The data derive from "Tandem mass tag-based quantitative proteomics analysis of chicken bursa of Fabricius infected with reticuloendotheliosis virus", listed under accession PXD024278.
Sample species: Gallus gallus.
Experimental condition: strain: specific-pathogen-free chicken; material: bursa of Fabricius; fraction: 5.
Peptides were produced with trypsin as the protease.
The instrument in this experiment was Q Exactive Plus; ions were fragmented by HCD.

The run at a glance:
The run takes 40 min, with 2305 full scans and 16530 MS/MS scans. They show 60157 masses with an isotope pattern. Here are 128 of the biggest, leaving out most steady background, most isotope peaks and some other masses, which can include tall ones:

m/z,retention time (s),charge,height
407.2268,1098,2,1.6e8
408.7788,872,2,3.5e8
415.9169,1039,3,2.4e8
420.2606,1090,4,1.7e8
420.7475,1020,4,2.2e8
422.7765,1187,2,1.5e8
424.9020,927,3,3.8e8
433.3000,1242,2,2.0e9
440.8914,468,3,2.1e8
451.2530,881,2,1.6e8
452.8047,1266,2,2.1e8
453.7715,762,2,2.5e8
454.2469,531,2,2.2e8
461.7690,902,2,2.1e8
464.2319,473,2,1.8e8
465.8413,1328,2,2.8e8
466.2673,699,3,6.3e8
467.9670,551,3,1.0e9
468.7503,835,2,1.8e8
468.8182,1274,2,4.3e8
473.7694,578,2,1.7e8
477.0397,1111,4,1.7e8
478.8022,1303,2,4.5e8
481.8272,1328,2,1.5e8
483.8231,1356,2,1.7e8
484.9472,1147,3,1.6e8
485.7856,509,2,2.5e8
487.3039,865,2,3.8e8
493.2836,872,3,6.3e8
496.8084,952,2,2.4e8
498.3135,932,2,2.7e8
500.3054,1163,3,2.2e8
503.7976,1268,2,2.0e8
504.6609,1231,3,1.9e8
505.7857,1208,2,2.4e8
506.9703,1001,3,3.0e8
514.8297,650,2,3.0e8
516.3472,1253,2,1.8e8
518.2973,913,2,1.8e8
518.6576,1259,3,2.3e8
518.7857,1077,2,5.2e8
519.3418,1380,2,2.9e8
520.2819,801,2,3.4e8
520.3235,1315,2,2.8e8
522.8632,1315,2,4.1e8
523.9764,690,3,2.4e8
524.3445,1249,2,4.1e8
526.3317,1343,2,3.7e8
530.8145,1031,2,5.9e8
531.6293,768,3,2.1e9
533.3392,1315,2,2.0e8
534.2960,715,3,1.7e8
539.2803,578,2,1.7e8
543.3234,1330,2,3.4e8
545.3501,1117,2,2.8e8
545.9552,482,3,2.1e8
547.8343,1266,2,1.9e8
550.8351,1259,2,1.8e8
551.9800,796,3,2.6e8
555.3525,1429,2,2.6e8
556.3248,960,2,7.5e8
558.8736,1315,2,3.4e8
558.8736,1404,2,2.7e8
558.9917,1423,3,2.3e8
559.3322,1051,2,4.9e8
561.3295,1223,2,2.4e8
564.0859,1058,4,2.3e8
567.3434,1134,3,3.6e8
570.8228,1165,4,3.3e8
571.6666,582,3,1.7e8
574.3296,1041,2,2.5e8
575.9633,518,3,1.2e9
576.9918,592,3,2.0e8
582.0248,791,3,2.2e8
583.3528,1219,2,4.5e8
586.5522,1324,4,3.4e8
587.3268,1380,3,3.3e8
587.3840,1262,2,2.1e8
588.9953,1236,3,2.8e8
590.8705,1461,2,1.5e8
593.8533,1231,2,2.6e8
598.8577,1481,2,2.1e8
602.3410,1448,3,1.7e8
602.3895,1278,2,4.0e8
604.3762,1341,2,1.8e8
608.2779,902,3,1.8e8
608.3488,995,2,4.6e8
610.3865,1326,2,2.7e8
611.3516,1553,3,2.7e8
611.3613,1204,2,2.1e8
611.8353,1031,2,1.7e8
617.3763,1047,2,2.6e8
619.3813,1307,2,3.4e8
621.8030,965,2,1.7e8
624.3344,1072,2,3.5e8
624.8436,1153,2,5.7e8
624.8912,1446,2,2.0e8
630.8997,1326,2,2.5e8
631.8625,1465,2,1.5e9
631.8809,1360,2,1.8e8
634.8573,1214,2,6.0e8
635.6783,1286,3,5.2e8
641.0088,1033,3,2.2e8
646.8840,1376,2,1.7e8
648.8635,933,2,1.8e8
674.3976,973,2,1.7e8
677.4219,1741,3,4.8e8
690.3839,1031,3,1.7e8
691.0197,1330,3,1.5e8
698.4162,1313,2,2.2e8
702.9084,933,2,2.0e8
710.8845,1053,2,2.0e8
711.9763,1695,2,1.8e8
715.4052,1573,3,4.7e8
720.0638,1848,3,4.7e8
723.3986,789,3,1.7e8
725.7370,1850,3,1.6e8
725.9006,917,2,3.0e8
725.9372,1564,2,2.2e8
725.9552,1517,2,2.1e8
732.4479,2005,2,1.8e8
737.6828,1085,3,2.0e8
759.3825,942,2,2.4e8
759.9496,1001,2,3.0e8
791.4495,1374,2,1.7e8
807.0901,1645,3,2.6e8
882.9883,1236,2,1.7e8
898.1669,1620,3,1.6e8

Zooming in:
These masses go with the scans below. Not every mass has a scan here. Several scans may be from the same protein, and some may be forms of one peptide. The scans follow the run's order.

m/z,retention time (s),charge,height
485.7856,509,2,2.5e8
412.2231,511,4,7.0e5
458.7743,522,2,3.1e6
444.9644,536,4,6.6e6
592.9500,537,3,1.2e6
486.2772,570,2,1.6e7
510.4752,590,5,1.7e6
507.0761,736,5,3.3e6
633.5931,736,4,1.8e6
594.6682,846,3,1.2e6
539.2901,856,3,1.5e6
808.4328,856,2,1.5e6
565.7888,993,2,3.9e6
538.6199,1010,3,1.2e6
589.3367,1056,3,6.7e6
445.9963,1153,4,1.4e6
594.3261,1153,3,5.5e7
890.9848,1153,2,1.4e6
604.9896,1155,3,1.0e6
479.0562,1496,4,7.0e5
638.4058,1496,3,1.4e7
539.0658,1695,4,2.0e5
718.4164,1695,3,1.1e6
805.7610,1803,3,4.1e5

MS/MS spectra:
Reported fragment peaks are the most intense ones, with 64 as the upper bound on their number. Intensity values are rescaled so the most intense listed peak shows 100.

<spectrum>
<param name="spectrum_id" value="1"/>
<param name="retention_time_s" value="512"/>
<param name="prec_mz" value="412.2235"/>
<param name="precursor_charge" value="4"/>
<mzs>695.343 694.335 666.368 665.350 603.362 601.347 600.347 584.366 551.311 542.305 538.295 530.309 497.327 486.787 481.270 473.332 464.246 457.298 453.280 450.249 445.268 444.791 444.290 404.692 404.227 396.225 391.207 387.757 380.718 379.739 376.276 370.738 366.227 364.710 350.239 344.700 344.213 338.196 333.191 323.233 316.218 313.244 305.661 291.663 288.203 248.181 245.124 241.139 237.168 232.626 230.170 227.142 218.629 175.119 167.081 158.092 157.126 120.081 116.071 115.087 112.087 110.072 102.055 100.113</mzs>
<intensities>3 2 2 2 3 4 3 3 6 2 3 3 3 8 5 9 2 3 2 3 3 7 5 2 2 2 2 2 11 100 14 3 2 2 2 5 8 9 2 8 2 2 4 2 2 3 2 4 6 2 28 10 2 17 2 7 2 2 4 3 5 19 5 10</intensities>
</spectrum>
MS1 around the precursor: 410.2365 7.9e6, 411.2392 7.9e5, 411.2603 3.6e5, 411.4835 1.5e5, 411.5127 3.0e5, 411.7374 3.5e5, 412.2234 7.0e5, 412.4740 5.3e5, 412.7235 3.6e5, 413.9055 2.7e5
Candidates, best first:
1. [TMT6plex]-NHEM[Oxidation]DEIRK[TMT6plex] (99%)
Source protein: Structural maintenance of chromosomes protein (SMC1, Q8AWB7)
Assigned peaks: 102.06 Imm-E | 110.07 Imm-H | 112.09 Imm-R-17 | 230.17 cleaved tag | 232.63 b2-17^2+ | 241.14 b2^2+ | 305.66 b3^2+ | 316.22 a1 | 323.23 y3^2+ | 344.21 b1 | 376.28 y1 | 387.76 y4^2+ | 396.23 p-64^4+ | 445.27 y5^2+ | 453.28 a2 | 464.25 b2-17 | 481.27 b2

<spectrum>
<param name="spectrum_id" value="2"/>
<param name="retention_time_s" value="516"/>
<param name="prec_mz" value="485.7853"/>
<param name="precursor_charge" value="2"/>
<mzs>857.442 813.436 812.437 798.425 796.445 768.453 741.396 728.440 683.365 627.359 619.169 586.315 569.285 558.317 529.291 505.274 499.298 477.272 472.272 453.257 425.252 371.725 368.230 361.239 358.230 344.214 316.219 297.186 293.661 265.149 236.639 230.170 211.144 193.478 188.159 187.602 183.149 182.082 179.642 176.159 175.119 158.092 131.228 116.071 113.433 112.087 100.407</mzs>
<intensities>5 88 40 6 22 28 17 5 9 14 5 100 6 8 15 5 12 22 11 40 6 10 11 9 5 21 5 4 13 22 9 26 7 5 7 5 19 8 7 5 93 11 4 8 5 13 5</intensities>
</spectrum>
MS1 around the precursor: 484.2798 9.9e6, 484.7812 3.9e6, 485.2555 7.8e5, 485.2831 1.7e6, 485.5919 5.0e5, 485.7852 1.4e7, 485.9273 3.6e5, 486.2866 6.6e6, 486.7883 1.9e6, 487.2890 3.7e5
Candidates, best first:
1. [TMT6plex]-NQGGPIR (99%)
Source protein: Adenylyl cyclase-associated protein (CAP1, A0A1D5Q032)
Assigned peaks: 112.09 Imm-R-17 | 158.09 y1-17 | 175.12 y1 | 183.15 internal-PI-28 | 211.14 internal-PI | 230.17 cleaved tag | 316.22 a1 | 344.21 b1 | 368.23 y3-17 | 425.25 y4-17 | 472.27 b2 | 477.27 p-17^2+ | 499.30 y5 | 529.29 b3 | 558.32 a4 | 569.29 b4-17 | 586.32 b4 | 627.36 y6 | 683.37 b5 | 768.45 a6 | 796.45 b6

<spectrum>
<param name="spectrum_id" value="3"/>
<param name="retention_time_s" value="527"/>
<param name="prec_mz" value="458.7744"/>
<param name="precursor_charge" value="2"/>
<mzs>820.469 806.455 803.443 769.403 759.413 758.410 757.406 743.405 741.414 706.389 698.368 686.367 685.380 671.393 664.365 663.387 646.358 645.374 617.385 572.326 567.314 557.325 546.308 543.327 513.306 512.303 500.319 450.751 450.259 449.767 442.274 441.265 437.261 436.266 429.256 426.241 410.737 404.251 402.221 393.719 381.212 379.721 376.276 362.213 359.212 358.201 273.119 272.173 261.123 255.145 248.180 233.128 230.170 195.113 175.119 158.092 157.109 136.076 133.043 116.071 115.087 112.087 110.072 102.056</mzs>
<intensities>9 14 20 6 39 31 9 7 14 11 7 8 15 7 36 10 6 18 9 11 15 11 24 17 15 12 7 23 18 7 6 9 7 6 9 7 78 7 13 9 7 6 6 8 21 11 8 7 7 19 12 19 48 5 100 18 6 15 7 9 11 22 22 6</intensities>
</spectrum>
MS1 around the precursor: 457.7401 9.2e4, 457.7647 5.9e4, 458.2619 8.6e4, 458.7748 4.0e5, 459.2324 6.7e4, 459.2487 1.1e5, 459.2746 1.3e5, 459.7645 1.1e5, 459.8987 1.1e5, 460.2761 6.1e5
Candidates, best first:
1. [TMT6plex]-SGTAVPR (98%)
Source protein: Phosphatidylinositol-4-phosphate 5-kinase type 1 alpha (PIP5K1A, A0A8V1ALV9)
Assigned peaks: 112.09 Imm-R-17 | 157.11 y1-18 | 158.09 y1-17 | 175.12 y1 | 230.17 cleaved tag | 255.15 y2-17 | 272.17 y2 | 442.27 y4 | 449.77 p-18^2+ | 450.26 p-17^2+ | 543.33 y5 | 546.31 b4 | 617.39 a5 | 645.37 b5

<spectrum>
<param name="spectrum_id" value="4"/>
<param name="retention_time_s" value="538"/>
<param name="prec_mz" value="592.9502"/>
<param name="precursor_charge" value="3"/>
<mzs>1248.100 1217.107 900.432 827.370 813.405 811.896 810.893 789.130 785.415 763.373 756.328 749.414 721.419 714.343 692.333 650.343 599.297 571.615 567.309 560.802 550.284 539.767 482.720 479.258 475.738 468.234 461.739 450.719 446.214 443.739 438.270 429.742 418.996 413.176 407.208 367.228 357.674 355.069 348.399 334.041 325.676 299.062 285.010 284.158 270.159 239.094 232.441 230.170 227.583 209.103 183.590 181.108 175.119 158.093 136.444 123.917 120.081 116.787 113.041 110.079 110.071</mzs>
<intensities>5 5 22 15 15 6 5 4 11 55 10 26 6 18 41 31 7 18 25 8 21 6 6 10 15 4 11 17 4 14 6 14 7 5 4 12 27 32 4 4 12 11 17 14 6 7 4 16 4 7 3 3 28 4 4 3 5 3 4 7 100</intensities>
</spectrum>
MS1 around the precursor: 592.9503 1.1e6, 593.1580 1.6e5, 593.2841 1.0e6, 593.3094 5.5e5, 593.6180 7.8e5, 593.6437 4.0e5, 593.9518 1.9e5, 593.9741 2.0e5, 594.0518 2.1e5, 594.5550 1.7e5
Candidates, best first:
1. [TMT6plex]-HAEM[Oxidation]VHAGFM[Oxidation]TER (99%)
Source protein: Adenylyl cyclase-associated protein (CAP1, A0A1D5Q032)
Assigned peaks: 110.07 Imm-H | 120.08 Imm-F | 158.09 y1-17 | 175.12 y1 | 230.17 cleaved tag | 284.16 b3^2+ | 357.67 b4^2+ | 367.23 b1 | 407.21 b5^2+ | 438.27 b2 | 450.72 y8-64^2+ | 475.74 b6^2+ | 482.72 y8^2+ | 539.77 b8^2+ | 567.31 b3 | 571.62 p-64^3+ | 650.34 b4-64 | 692.33 y6-64 | 714.34 b4 | 749.41 b5-64 | 756.33 y6 | 763.37 y7-64 | 785.42 a5 | 813.41 b5 | 827.37 y7 | 900.43 y8-64

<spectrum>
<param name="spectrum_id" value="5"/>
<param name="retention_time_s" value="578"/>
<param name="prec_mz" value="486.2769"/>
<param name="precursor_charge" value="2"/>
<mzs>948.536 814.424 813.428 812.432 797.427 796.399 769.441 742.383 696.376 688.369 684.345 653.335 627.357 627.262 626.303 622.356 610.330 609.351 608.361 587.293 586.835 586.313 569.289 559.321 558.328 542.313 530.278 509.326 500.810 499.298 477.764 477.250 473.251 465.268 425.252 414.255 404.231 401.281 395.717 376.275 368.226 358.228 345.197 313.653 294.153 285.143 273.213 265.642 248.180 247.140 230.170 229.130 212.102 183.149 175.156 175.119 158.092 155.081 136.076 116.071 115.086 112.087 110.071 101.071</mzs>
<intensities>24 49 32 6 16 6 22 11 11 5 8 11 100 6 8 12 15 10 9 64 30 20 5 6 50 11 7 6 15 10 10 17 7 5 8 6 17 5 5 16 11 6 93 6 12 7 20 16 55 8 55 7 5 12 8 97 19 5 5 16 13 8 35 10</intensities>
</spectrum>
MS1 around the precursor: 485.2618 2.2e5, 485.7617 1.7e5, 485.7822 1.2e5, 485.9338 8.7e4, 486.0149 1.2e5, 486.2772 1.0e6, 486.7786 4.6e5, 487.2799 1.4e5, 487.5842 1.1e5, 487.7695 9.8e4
Relative to scan 2, this peptide measures about 0.98 Da heavier. Recurring here: that scan's y1, y5 and y6. Moved by the same mass: that scan's b1 to 345.20, b2 to 473.25, b3 to 530.28, b4 to 587.29, b5 to 684.35.
Candidates, best first:
1. [TMT6plex]-N[Deamidated]QGGPIR (99%)
Source protein: Adenylyl cyclase-associated protein (CAP1, A0A1D5Q032)
Assigned peaks: 101.07 Imm-Q | 112.09 Imm-R-17 | 158.09 y1-17 | 175.12 y1 | 212.10 internal-GGP | 230.17 cleaved tag | 345.20 b1 | 368.23 y3-17 | 425.25 y4-17 | 473.25 b2 | 477.76 p-17^2+ | 499.30 y5 | 530.28 b3 | 569.29 b4-18 | 587.29 b4 | 610.33 y6-17 | 627.36 y6 | 684.35 b5 | 769.44 a6 | 797.43 b6

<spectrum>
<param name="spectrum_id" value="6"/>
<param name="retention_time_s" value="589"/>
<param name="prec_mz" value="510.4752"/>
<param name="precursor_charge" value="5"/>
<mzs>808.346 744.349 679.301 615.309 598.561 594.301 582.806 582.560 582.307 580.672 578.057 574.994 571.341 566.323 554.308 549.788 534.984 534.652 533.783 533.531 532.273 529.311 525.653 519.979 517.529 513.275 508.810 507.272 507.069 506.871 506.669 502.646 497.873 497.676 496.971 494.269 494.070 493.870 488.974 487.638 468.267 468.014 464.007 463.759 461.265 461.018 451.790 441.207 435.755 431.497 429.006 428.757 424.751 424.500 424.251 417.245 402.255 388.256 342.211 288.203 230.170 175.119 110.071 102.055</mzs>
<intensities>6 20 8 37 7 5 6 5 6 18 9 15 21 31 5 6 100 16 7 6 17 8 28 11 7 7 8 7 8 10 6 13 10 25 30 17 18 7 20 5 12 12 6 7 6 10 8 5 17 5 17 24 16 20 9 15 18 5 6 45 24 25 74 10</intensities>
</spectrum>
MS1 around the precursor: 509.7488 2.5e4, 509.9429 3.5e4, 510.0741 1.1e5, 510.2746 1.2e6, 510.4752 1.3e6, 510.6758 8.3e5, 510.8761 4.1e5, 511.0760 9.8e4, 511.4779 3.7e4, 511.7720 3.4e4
Candidates, best first:
1. [TMT6plex]-K[TMT6plex]SEVNDK[TMT6plex]NHEM[Oxidation]DEIR via the M+1 peak (99%)
Source protein: Structural maintenance of chromosomes protein (SMC1, Q8AWB7)
Assigned peaks: 102.06 Imm-E | 110.07 Imm-H | 175.12 y1 | 230.17 cleaved tag | 288.20 y2 | 402.26 b3^2+ | 417.25 y3 | 451.79 b4^2+ | 496.97 b7^3+ | 506.67 p-18^5+ | 506.87 p-17^5+ | 507.07 p-17^5+ iso1 | 507.27 p-17^5+ iso2 | 508.81 b5^2+ | 532.27 y4 | 534.98 b8^3+ | 566.32 b6^2+ | 580.67 b9^3+ | 615.31 y5-64 | 679.30 y5 | 744.35 y6-64 | 808.35 y6

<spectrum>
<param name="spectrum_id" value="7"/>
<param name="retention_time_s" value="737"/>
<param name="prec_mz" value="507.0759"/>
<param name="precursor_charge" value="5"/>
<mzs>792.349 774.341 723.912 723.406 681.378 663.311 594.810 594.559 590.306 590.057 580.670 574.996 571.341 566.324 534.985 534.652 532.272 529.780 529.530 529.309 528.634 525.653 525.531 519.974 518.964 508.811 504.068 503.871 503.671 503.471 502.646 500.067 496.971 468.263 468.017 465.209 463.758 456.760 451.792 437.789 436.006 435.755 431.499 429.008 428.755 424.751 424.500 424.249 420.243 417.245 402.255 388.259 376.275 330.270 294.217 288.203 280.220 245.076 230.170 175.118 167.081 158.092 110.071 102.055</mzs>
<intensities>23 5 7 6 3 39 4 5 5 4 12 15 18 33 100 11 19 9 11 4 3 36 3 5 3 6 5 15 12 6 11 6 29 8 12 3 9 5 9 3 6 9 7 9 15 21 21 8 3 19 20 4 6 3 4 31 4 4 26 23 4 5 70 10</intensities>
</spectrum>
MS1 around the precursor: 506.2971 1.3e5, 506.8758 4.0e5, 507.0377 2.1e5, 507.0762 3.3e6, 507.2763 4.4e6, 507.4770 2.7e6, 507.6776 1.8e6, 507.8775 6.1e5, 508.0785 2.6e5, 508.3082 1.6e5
Candidates, best first:
1. [TMT6plex]-K[TMT6plex]SEVNDK[TMT6plex]NHEMDEIR (99%)
Source protein: Structural maintenance of chromosomes protein (SMC1, Q8AWB7)
Assigned peaks: 102.06 Imm-E | 110.07 Imm-H | 158.09 y1-17 | 175.12 y1 | 230.17 cleaved tag | 245.08 internal-DE | 288.20 y2 | 294.22 b1^2+ | 402.26 b3^2+ | 417.25 y3 | 451.79 b4^2+ | 465.21 y7^2+ | 496.97 b7^3+ | 503.47 p-18^5+ | 503.67 p-17^5+ | 503.87 p-17^5+ iso1 | 504.07 p-17^5+ iso2 | 508.81 b5^2+ | 532.27 y4 | 534.99 b8^3+ | 566.32 b6^2+ | 580.67 b9^3+ | 663.31 y5 | 774.34 y6-18 | 792.35 y6

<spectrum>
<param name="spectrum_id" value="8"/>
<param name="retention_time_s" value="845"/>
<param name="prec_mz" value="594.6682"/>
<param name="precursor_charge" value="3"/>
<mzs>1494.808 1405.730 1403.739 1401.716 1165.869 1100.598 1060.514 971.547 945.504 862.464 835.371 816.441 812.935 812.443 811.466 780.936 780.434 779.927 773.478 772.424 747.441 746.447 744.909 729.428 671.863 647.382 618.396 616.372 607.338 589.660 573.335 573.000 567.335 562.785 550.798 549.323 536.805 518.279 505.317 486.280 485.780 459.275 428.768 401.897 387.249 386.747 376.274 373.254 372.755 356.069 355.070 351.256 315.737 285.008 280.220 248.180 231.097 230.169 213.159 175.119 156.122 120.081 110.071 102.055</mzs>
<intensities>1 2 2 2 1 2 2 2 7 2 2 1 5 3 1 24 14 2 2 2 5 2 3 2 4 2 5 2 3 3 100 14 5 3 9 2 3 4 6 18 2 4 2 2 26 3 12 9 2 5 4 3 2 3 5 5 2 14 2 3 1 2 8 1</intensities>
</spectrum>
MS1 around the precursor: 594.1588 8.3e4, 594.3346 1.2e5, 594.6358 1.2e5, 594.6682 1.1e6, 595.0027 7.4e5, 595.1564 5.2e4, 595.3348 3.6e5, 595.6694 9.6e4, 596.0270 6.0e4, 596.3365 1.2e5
Candidates, best first:
1. [TMT6plex]-K[TMT6plex]ADM[Oxidation]DELEK[TMT6plex] (99%)
Source protein: Structural maintenance of chromosomes protein (SMC1, Q8AWB7)
Assigned peaks: 102.06 Imm-E | 230.17 cleaved tag | 376.27 y1 | 387.25 b3^2+ | 505.32 y2 | 518.28 b5^2+ | 573.34 p-64^3+ | 618.40 y3 | 729.43 y4-18 | 747.44 y4 | 773.48 b3 | 862.46 y5 | 945.50 y6-64 | 971.55 b5-64 | 1100.60 b6-64

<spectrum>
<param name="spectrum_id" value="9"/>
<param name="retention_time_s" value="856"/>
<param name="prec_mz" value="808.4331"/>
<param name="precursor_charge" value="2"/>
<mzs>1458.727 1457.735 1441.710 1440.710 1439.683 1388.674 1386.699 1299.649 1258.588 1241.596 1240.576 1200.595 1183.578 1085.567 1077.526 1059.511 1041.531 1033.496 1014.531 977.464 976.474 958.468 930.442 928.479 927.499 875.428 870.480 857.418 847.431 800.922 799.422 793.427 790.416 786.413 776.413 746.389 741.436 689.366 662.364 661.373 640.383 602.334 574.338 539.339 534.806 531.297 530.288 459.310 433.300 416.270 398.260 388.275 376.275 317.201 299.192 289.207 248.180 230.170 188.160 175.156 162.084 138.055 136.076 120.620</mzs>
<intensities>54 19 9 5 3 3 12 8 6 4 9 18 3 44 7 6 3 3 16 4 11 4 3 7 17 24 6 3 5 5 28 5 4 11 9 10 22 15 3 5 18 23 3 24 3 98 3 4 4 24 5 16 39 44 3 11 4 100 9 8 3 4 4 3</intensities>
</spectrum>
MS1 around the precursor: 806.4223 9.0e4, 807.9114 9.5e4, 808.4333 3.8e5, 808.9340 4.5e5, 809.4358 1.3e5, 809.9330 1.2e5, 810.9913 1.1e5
Candidates, best first:
1. [TMT6plex]-SVDASGETTYK[TMT6plex] (99%)
Source protein: a variant or close relative of Phosphatidylinositol-4-phosphate 5-kinase type 1 alpha (PIP5K1A, A0A8V1ALV9)
Assigned peaks: 136.08 Imm-Y | 230.17 cleaved tag | 289.21 a1 | 317.20 b1 | 376.28 y1 | 388.28 a2 | 398.26 b2-18 | 416.27 b2 | 531.30 b3 | 539.34 y2 | 574.34 a4 | 602.33 b4 | 640.38 y3 | 661.37 a5 | 689.37 b5 | 741.44 y4 | 746.39 b6 | 799.42 p-18^2+ | 847.43 a7 | 857.42 b7-18 | 870.48 y5 | 875.43 b7 | 927.50 y6 | 958.47 b8-18 | 976.47 b8 | 1014.53 y7 | 1059.51 b9-18 | 1077.53 b9 | 1085.57 y8 | 1183.58 y9-17 | 1200.60 y9 | 1240.58 b10 | 1299.65 y10

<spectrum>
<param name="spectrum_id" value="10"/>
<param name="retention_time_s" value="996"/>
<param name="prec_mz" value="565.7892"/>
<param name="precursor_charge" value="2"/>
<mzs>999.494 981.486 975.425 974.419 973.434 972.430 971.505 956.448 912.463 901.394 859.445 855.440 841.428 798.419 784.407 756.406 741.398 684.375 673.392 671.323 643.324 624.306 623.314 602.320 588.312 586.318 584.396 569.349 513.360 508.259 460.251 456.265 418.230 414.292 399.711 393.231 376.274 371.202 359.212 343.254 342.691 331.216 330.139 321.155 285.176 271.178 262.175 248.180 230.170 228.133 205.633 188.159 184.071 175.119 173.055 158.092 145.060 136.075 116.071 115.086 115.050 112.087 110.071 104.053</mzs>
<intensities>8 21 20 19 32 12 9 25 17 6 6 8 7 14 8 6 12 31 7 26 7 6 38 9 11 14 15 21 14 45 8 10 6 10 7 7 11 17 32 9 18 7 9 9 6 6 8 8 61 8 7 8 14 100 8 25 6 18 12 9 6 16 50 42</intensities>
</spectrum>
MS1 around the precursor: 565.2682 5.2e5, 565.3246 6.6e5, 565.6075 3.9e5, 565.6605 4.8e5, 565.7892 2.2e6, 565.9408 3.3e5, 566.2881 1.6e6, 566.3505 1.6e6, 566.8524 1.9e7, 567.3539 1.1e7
Candidates, best first:
1. [TMT6plex]-YDYLGDR (99%)
Source protein: Pleckstrin homology domain containing A6 (PLEKHA6, A0A8V1A417)
Assigned peaks: 112.09 Imm-R-17 | 136.08 Imm-Y | 158.09 y1-17 | 175.12 y1 | 230.17 cleaved tag | 330.14 y3-17 | 393.23 b1 | 460.25 y4 | 508.26 b2 | 623.31 y5 | 643.32 a3 | 671.32 b3 | 784.41 b4 | 841.43 b5 | 956.45 b6

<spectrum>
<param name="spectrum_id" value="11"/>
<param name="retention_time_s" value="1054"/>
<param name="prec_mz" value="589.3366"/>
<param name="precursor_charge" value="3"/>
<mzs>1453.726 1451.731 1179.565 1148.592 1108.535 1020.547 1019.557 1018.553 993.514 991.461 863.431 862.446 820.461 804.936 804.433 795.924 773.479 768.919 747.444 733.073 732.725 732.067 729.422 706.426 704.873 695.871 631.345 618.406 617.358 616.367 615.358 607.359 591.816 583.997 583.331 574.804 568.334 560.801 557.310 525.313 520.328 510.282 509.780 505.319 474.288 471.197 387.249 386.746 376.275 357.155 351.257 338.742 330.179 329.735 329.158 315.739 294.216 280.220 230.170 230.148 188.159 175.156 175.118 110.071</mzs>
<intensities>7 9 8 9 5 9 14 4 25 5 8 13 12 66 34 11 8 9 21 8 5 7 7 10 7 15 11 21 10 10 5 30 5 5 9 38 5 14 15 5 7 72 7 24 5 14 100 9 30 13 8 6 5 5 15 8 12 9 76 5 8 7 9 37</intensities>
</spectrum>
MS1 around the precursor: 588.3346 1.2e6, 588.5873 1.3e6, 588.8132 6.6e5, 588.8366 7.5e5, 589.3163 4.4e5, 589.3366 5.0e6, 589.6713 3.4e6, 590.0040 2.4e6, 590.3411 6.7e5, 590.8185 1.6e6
Compared with scan 8, the neutral mass is about 15.99 Da lighter. Recurring here: that scan's b3^2+, y1, y2, y3 and y4. Moved by the same mass, divided by the ion's charge: scan 8's b5^2+ to 510.28.
Candidates, best first:
1. [TMT6plex]-K[TMT6plex]ADMDELEK[TMT6plex] (99%)
Source protein: Structural maintenance of chromosomes protein (SMC1, Q8AWB7)
Assigned peaks: 230.17 cleaved tag | 294.22 b1^2+ | 329.74 b2^2+ | 376.28 y1 | 387.25 b3^2+ | 505.32 y2 | 510.28 b5^2+ | 574.80 b6^2+ | 583.33 p-18^3+ | 618.41 y3 | 631.35 b7^2+ | 695.87 b8^2+ | 747.44 y4 | 993.51 y6 | 1019.56 b5 | 1108.54 y7 | 1148.59 b6 | 1179.57 y8

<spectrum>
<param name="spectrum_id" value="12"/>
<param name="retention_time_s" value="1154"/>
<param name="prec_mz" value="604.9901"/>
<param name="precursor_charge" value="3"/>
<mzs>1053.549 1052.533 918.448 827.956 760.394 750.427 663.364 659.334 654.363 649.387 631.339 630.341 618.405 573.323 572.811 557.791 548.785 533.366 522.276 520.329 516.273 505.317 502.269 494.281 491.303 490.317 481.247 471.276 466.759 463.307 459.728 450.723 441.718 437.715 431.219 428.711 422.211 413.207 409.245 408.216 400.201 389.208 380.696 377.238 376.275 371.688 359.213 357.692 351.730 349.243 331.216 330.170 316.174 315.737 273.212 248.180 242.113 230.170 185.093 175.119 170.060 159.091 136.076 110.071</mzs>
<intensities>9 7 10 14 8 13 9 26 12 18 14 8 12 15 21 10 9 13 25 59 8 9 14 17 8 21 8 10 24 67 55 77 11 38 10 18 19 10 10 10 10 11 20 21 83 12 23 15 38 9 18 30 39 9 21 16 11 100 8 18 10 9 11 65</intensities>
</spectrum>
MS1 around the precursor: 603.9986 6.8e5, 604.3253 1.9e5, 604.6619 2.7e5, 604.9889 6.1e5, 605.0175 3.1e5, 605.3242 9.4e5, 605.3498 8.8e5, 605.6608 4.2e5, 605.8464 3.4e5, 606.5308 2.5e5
Candidates, best first:
1. [TMT6plex]-EYHTTGLTW[Dioxidation]SK[TMT6plex] (25%)
Source protein: Adenylyl cyclase-associated protein (CAP1, A0A1D5Q032), if the peptide is right
Assigned peaks: 110.07 Imm-H | 136.08 Imm-Y | 159.09 Imm-W | 230.17 cleaved tag | 330.17 b3^2+ | 331.22 a1 | 359.21 b1 | 371.69 b4-18^2+ | 376.28 y1 | 380.70 b4^2+ | 422.21 b5-18^2+ | 431.22 b5^2+ | 450.72 b6-18^2+ | 459.73 b6^2+ | 463.31 y2 | 494.28 a2 | 516.27 b7^2+ | 522.28 b2 | 557.79 b8-18^2+ | 631.34 a3 | 659.33 b3 | 663.36 y3-18 | 918.45 b6

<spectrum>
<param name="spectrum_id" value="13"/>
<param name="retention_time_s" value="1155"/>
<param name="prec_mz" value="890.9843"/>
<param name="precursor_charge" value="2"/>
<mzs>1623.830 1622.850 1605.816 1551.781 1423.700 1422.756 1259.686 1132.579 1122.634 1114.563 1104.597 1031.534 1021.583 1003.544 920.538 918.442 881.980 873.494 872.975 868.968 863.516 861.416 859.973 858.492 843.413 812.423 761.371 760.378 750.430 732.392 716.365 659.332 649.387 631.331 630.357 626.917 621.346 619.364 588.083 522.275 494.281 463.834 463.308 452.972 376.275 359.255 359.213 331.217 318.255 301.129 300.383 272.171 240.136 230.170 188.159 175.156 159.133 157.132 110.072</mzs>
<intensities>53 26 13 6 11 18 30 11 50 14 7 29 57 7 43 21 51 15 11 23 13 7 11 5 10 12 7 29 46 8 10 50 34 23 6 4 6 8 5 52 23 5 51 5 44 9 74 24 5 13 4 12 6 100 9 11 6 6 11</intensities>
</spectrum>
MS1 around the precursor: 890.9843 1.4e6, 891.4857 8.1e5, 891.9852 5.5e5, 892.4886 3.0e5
Candidates, best first:
1. [TMT6plex]-EYHTTGLTWSK[TMT6plex] (99%)
Source protein: Adenylyl cyclase-associated protein (CAP1, A0A1D5Q032)
Assigned peaks: 110.07 Imm-H | 230.17 cleaved tag | 301.13 internal-YH | 331.22 a1 | 359.21 b1 | 376.28 y1 | 463.31 y2 | 494.28 a2 | 522.28 b2 | 621.35 y9-18^2+ | 630.36 y9^2+ | 631.33 a3 | 649.39 y3 | 659.33 b3 | 750.43 y4 | 760.38 b4 | 843.41 b5-18 | 863.52 y5 | 881.98 p-18^2+ | 918.44 b6 | 920.54 y6 | 1003.54 a7 | 1021.58 y7 | 1031.53 b7 | 1114.56 b8-18 | 1122.63 y8 | 1132.58 b8 | 1259.69 y9 | 1422.76 y10

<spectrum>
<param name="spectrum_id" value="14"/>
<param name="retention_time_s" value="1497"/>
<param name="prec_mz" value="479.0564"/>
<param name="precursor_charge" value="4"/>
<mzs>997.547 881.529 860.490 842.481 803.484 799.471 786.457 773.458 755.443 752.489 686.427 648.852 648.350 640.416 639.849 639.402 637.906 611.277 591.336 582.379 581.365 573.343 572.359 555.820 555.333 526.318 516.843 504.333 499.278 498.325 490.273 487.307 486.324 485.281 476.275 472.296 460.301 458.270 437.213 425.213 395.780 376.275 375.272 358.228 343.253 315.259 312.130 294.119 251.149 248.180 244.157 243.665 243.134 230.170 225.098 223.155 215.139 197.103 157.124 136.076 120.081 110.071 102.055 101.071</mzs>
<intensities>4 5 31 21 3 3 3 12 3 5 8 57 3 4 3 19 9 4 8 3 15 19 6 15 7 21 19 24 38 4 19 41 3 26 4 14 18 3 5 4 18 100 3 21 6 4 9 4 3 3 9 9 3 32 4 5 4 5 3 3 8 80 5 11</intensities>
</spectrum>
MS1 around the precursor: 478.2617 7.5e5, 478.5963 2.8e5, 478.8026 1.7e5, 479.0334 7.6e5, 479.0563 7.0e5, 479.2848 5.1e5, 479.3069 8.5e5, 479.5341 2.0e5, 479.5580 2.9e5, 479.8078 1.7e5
Candidates, best first:
1. [TMT6plex]-QPALLELEGK[TMT6plex]K[TMT6plex] (99%)
Source protein: Adenylyl cyclase-associated protein (CAP1, A0A1D5Q032)
Assigned peaks: 101.07 Imm-Q | 102.06 Imm-E | 230.17 cleaved tag | 358.23 b1 | 376.28 y1 | 395.78 y3^2+ | 460.30 y4^2+ | 498.33 a3 | 516.84 y5^2+ | 526.32 b3 | 572.36 y6-18^2+ | 581.37 y6^2+ | 637.91 y7^2+ | 639.40 b4 | 752.49 b5 | 881.53 b6
Apparently also in the isolation window: [TMT6plex]-IETLSSHIADIQK[TMT6plex], charge 4, m/z 479.03; its peaks: 472.30 b2 | 504.33 y2 | 573.34 b3 | 686.43 b4 | 773.46 b5 | 803.48 y5 | 860.49 b6 | 997.55 b7

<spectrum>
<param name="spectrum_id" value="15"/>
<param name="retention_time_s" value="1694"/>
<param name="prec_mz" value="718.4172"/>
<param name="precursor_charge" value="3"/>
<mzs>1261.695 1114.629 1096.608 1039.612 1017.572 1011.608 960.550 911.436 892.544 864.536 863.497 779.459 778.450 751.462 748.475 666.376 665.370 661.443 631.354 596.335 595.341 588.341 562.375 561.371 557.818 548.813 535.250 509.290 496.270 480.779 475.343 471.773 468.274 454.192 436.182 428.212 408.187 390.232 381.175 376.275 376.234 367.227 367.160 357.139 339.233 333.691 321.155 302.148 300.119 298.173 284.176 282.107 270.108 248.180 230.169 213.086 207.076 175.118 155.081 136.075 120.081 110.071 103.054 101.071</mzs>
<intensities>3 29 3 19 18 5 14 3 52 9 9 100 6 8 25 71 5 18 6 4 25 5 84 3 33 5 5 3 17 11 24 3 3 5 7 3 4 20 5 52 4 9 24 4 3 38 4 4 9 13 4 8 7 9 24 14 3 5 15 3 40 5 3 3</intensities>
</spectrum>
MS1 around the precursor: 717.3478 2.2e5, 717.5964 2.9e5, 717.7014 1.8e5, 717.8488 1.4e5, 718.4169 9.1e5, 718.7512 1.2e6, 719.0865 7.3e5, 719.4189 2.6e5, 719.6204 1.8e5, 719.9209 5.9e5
Candidates, best first:
1. [TMT6plex]-HEVALIFPGPDSVSVK[TMT6plex] (99%)
Source protein: tRNA-uridine aminocarboxypropyltransferase 1 (DTWD1, A0A3Q2U7Z9)
Assigned peaks: 110.07 Imm-H | 120.08 Imm-F | 155.08 internal-PG | 213.09 internal-PD | 230.17 cleaved tag | 270.11 internal-GPD | 282.11 internal-PDS-18 | 298.17 b3^2+ | 300.12 internal-PDS | 302.15 internal-FPG | 333.69 b4^2+ | 339.23 a1 | 357.14 internal-GPDS | 367.16 internal-PGPD | 367.23 b1 | 376.28 y1 | 390.23 b5^2+ | 454.19 internal-PGPDS | 468.27 a2 | 471.77 y7-18^2+ | 475.34 y2 | 480.78 y7^2+ | 496.27 b2 | 509.29 y8^2+ | 548.81 y9-18^2+ | 557.82 y9^2+ | 562.38 y3 | 588.34 b9-18^2+ | 595.34 b3 | 631.35 y10^2+ | 661.44 y4 | 666.38 b4 | 748.48 y5 | 751.46 a5 | 779.46 b5 | 863.50 y6 | 892.54 b6 | 960.55 y7 | 1017.57 y8 | 1039.61 b7 | 1096.61 y9-18 | 1114.63 y9 | 1261.70 y10

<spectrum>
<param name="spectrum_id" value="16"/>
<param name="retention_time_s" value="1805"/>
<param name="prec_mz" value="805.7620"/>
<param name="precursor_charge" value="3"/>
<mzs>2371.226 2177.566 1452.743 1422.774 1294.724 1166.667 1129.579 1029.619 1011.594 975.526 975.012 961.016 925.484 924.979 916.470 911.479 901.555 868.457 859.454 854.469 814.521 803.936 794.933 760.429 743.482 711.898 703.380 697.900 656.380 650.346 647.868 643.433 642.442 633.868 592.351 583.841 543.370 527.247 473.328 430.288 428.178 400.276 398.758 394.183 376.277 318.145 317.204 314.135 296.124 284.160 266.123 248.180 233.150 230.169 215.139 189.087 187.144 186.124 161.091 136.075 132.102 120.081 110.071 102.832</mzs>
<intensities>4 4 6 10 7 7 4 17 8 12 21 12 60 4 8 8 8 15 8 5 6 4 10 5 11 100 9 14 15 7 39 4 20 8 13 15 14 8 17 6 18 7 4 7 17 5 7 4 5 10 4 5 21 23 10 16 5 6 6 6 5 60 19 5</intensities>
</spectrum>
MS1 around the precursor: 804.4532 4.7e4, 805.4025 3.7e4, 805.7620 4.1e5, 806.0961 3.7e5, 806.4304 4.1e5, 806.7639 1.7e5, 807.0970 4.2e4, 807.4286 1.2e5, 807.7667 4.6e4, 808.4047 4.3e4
Candidates, best first:
1. [TMT6plex]-SLLVTASQHQQPSENVFSTL (99%)
Source protein: Adenylyl cyclase-associated protein (CAP1, A0A1D5Q032)
Assigned peaks: 110.07 Imm-H | 120.08 Imm-F | 132.10 y1 | 161.09 internal-ST-28 | 189.09 internal-ST | 215.14 y2-18 | 230.17 cleaved tag | 233.15 y2 | 266.12 internal-QH | 296.12 internal-PSE-18 | 314.14 internal-PSE | 317.20 b1 | 394.18 internal-QHQ | 428.18 internal-PSEN | 430.29 b2 | 527.25 internal-PSENV | 543.37 b3 | 583.84 b9^2+ | 642.44 b4 | 647.87 b10^2+ | 703.38 b11-17^2+ | 711.90 b11^2+ | 743.48 b5 | 760.43 b12^2+ | 794.93 b13-18^2+ | 803.94 b13^2+ | 814.52 b6 | 859.45 b14-18^2+ | 868.46 b14^2+ | 901.56 b7 | 916.47 b15-18^2+ | 925.48 b15^2+ | 975.01 b16^2+ | 1011.59 b8-18 | 1029.62 b8 | 1166.67 b9 | 1294.72 b10 | 1422.77 b11

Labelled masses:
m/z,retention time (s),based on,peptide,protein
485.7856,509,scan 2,[TMT6plex]-NQGGPIR,CAP1
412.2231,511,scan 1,[TMT6plex]-NHEM[Oxidation]DEIRK[TMT6plex],SMC1
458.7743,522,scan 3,[TMT6plex]-SGTAVPR,PIP5K1A
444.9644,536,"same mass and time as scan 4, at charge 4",[TMT6plex]-HAEM[Oxidation]VHAGFM[Oxidation]TER,CAP1
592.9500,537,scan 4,[TMT6plex]-HAEM[Oxidation]VHAGFM[Oxidation]TER,CAP1
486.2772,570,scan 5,[TMT6plex]-N[Deamidated]QGGPIR,CAP1
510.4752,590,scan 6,[TMT6plex]-K[TMT6plex]SEVNDK[TMT6plex]NHEM[Oxidation]DEIR via the M+1 peak,SMC1
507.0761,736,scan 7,[TMT6plex]-K[TMT6plex]SEVNDK[TMT6plex]NHEMDEIR,SMC1
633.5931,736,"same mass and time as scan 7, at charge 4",[TMT6plex]-K[TMT6plex]SEVNDK[TMT6plex]NHEMDEIR,SMC1
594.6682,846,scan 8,[TMT6plex]-K[TMT6plex]ADM[Oxidation]DELEK[TMT6plex],SMC1
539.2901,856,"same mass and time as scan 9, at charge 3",[TMT6plex]-SVDASGETTYK[TMT6plex],a variant or close relative of PIP5K1A
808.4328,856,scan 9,[TMT6plex]-SVDASGETTYK[TMT6plex],a variant or close relative of PIP5K1A
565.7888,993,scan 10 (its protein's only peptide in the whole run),[TMT6plex]-YDYLGDR,PLEKHA6 (rests on one peptide)
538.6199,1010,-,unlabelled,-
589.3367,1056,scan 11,[TMT6plex]-K[TMT6plex]ADMDELEK[TMT6plex],SMC1
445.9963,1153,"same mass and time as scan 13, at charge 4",[TMT6plex]-EYHTTGLTWSK[TMT6plex],CAP1
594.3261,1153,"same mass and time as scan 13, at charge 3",[TMT6plex]-EYHTTGLTWSK[TMT6plex],CAP1
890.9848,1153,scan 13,[TMT6plex]-EYHTTGLTWSK[TMT6plex],CAP1
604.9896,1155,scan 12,[TMT6plex]-EYHTTGLTW[Dioxidation]SK[TMT6plex] (only a guess),"CAP1, if the peptide is right"
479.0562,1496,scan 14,[TMT6plex]-QPALLELEGK[TMT6plex]K[TMT6plex],CAP1
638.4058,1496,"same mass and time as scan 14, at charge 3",[TMT6plex]-QPALLELEGK[TMT6plex]K[TMT6plex],CAP1
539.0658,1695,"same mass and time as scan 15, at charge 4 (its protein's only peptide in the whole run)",[TMT6plex]-HEVALIFPGPDSVSVK[TMT6plex],DTWD1 (rests on one peptide)
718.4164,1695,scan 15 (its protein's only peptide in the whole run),[TMT6plex]-HEVALIFPGPDSVSVK[TMT6plex],DTWD1 (rests on one peptide)
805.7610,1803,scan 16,[TMT6plex]-SLLVTASQHQQPSENVFSTL,CAP1

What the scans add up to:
- Scans 1, 6, 7, 8 and 11: 3 peptides of Structural maintenance of chromosomes protein (SMC1, Q8AWB7). These scans cover residues 330-338 and 881-896 of its 1234 residues.
- Scans 2, 4, 5, 13, 14 and 16: 5 peptides of Adenylyl cyclase-associated protein (CAP1, A0A1D5Q032). These scans cover residues 65-97, 192-202, 281-287 and 312-322 of its 469 residues. Scan 12 may belong here too.
- Scans 3 and 9: 2 peptides of Phosphatidylinositol-4-phosphate 5-kinase type 1 alpha (PIP5K1A, A0A8V1ALV9) or of its close relatives.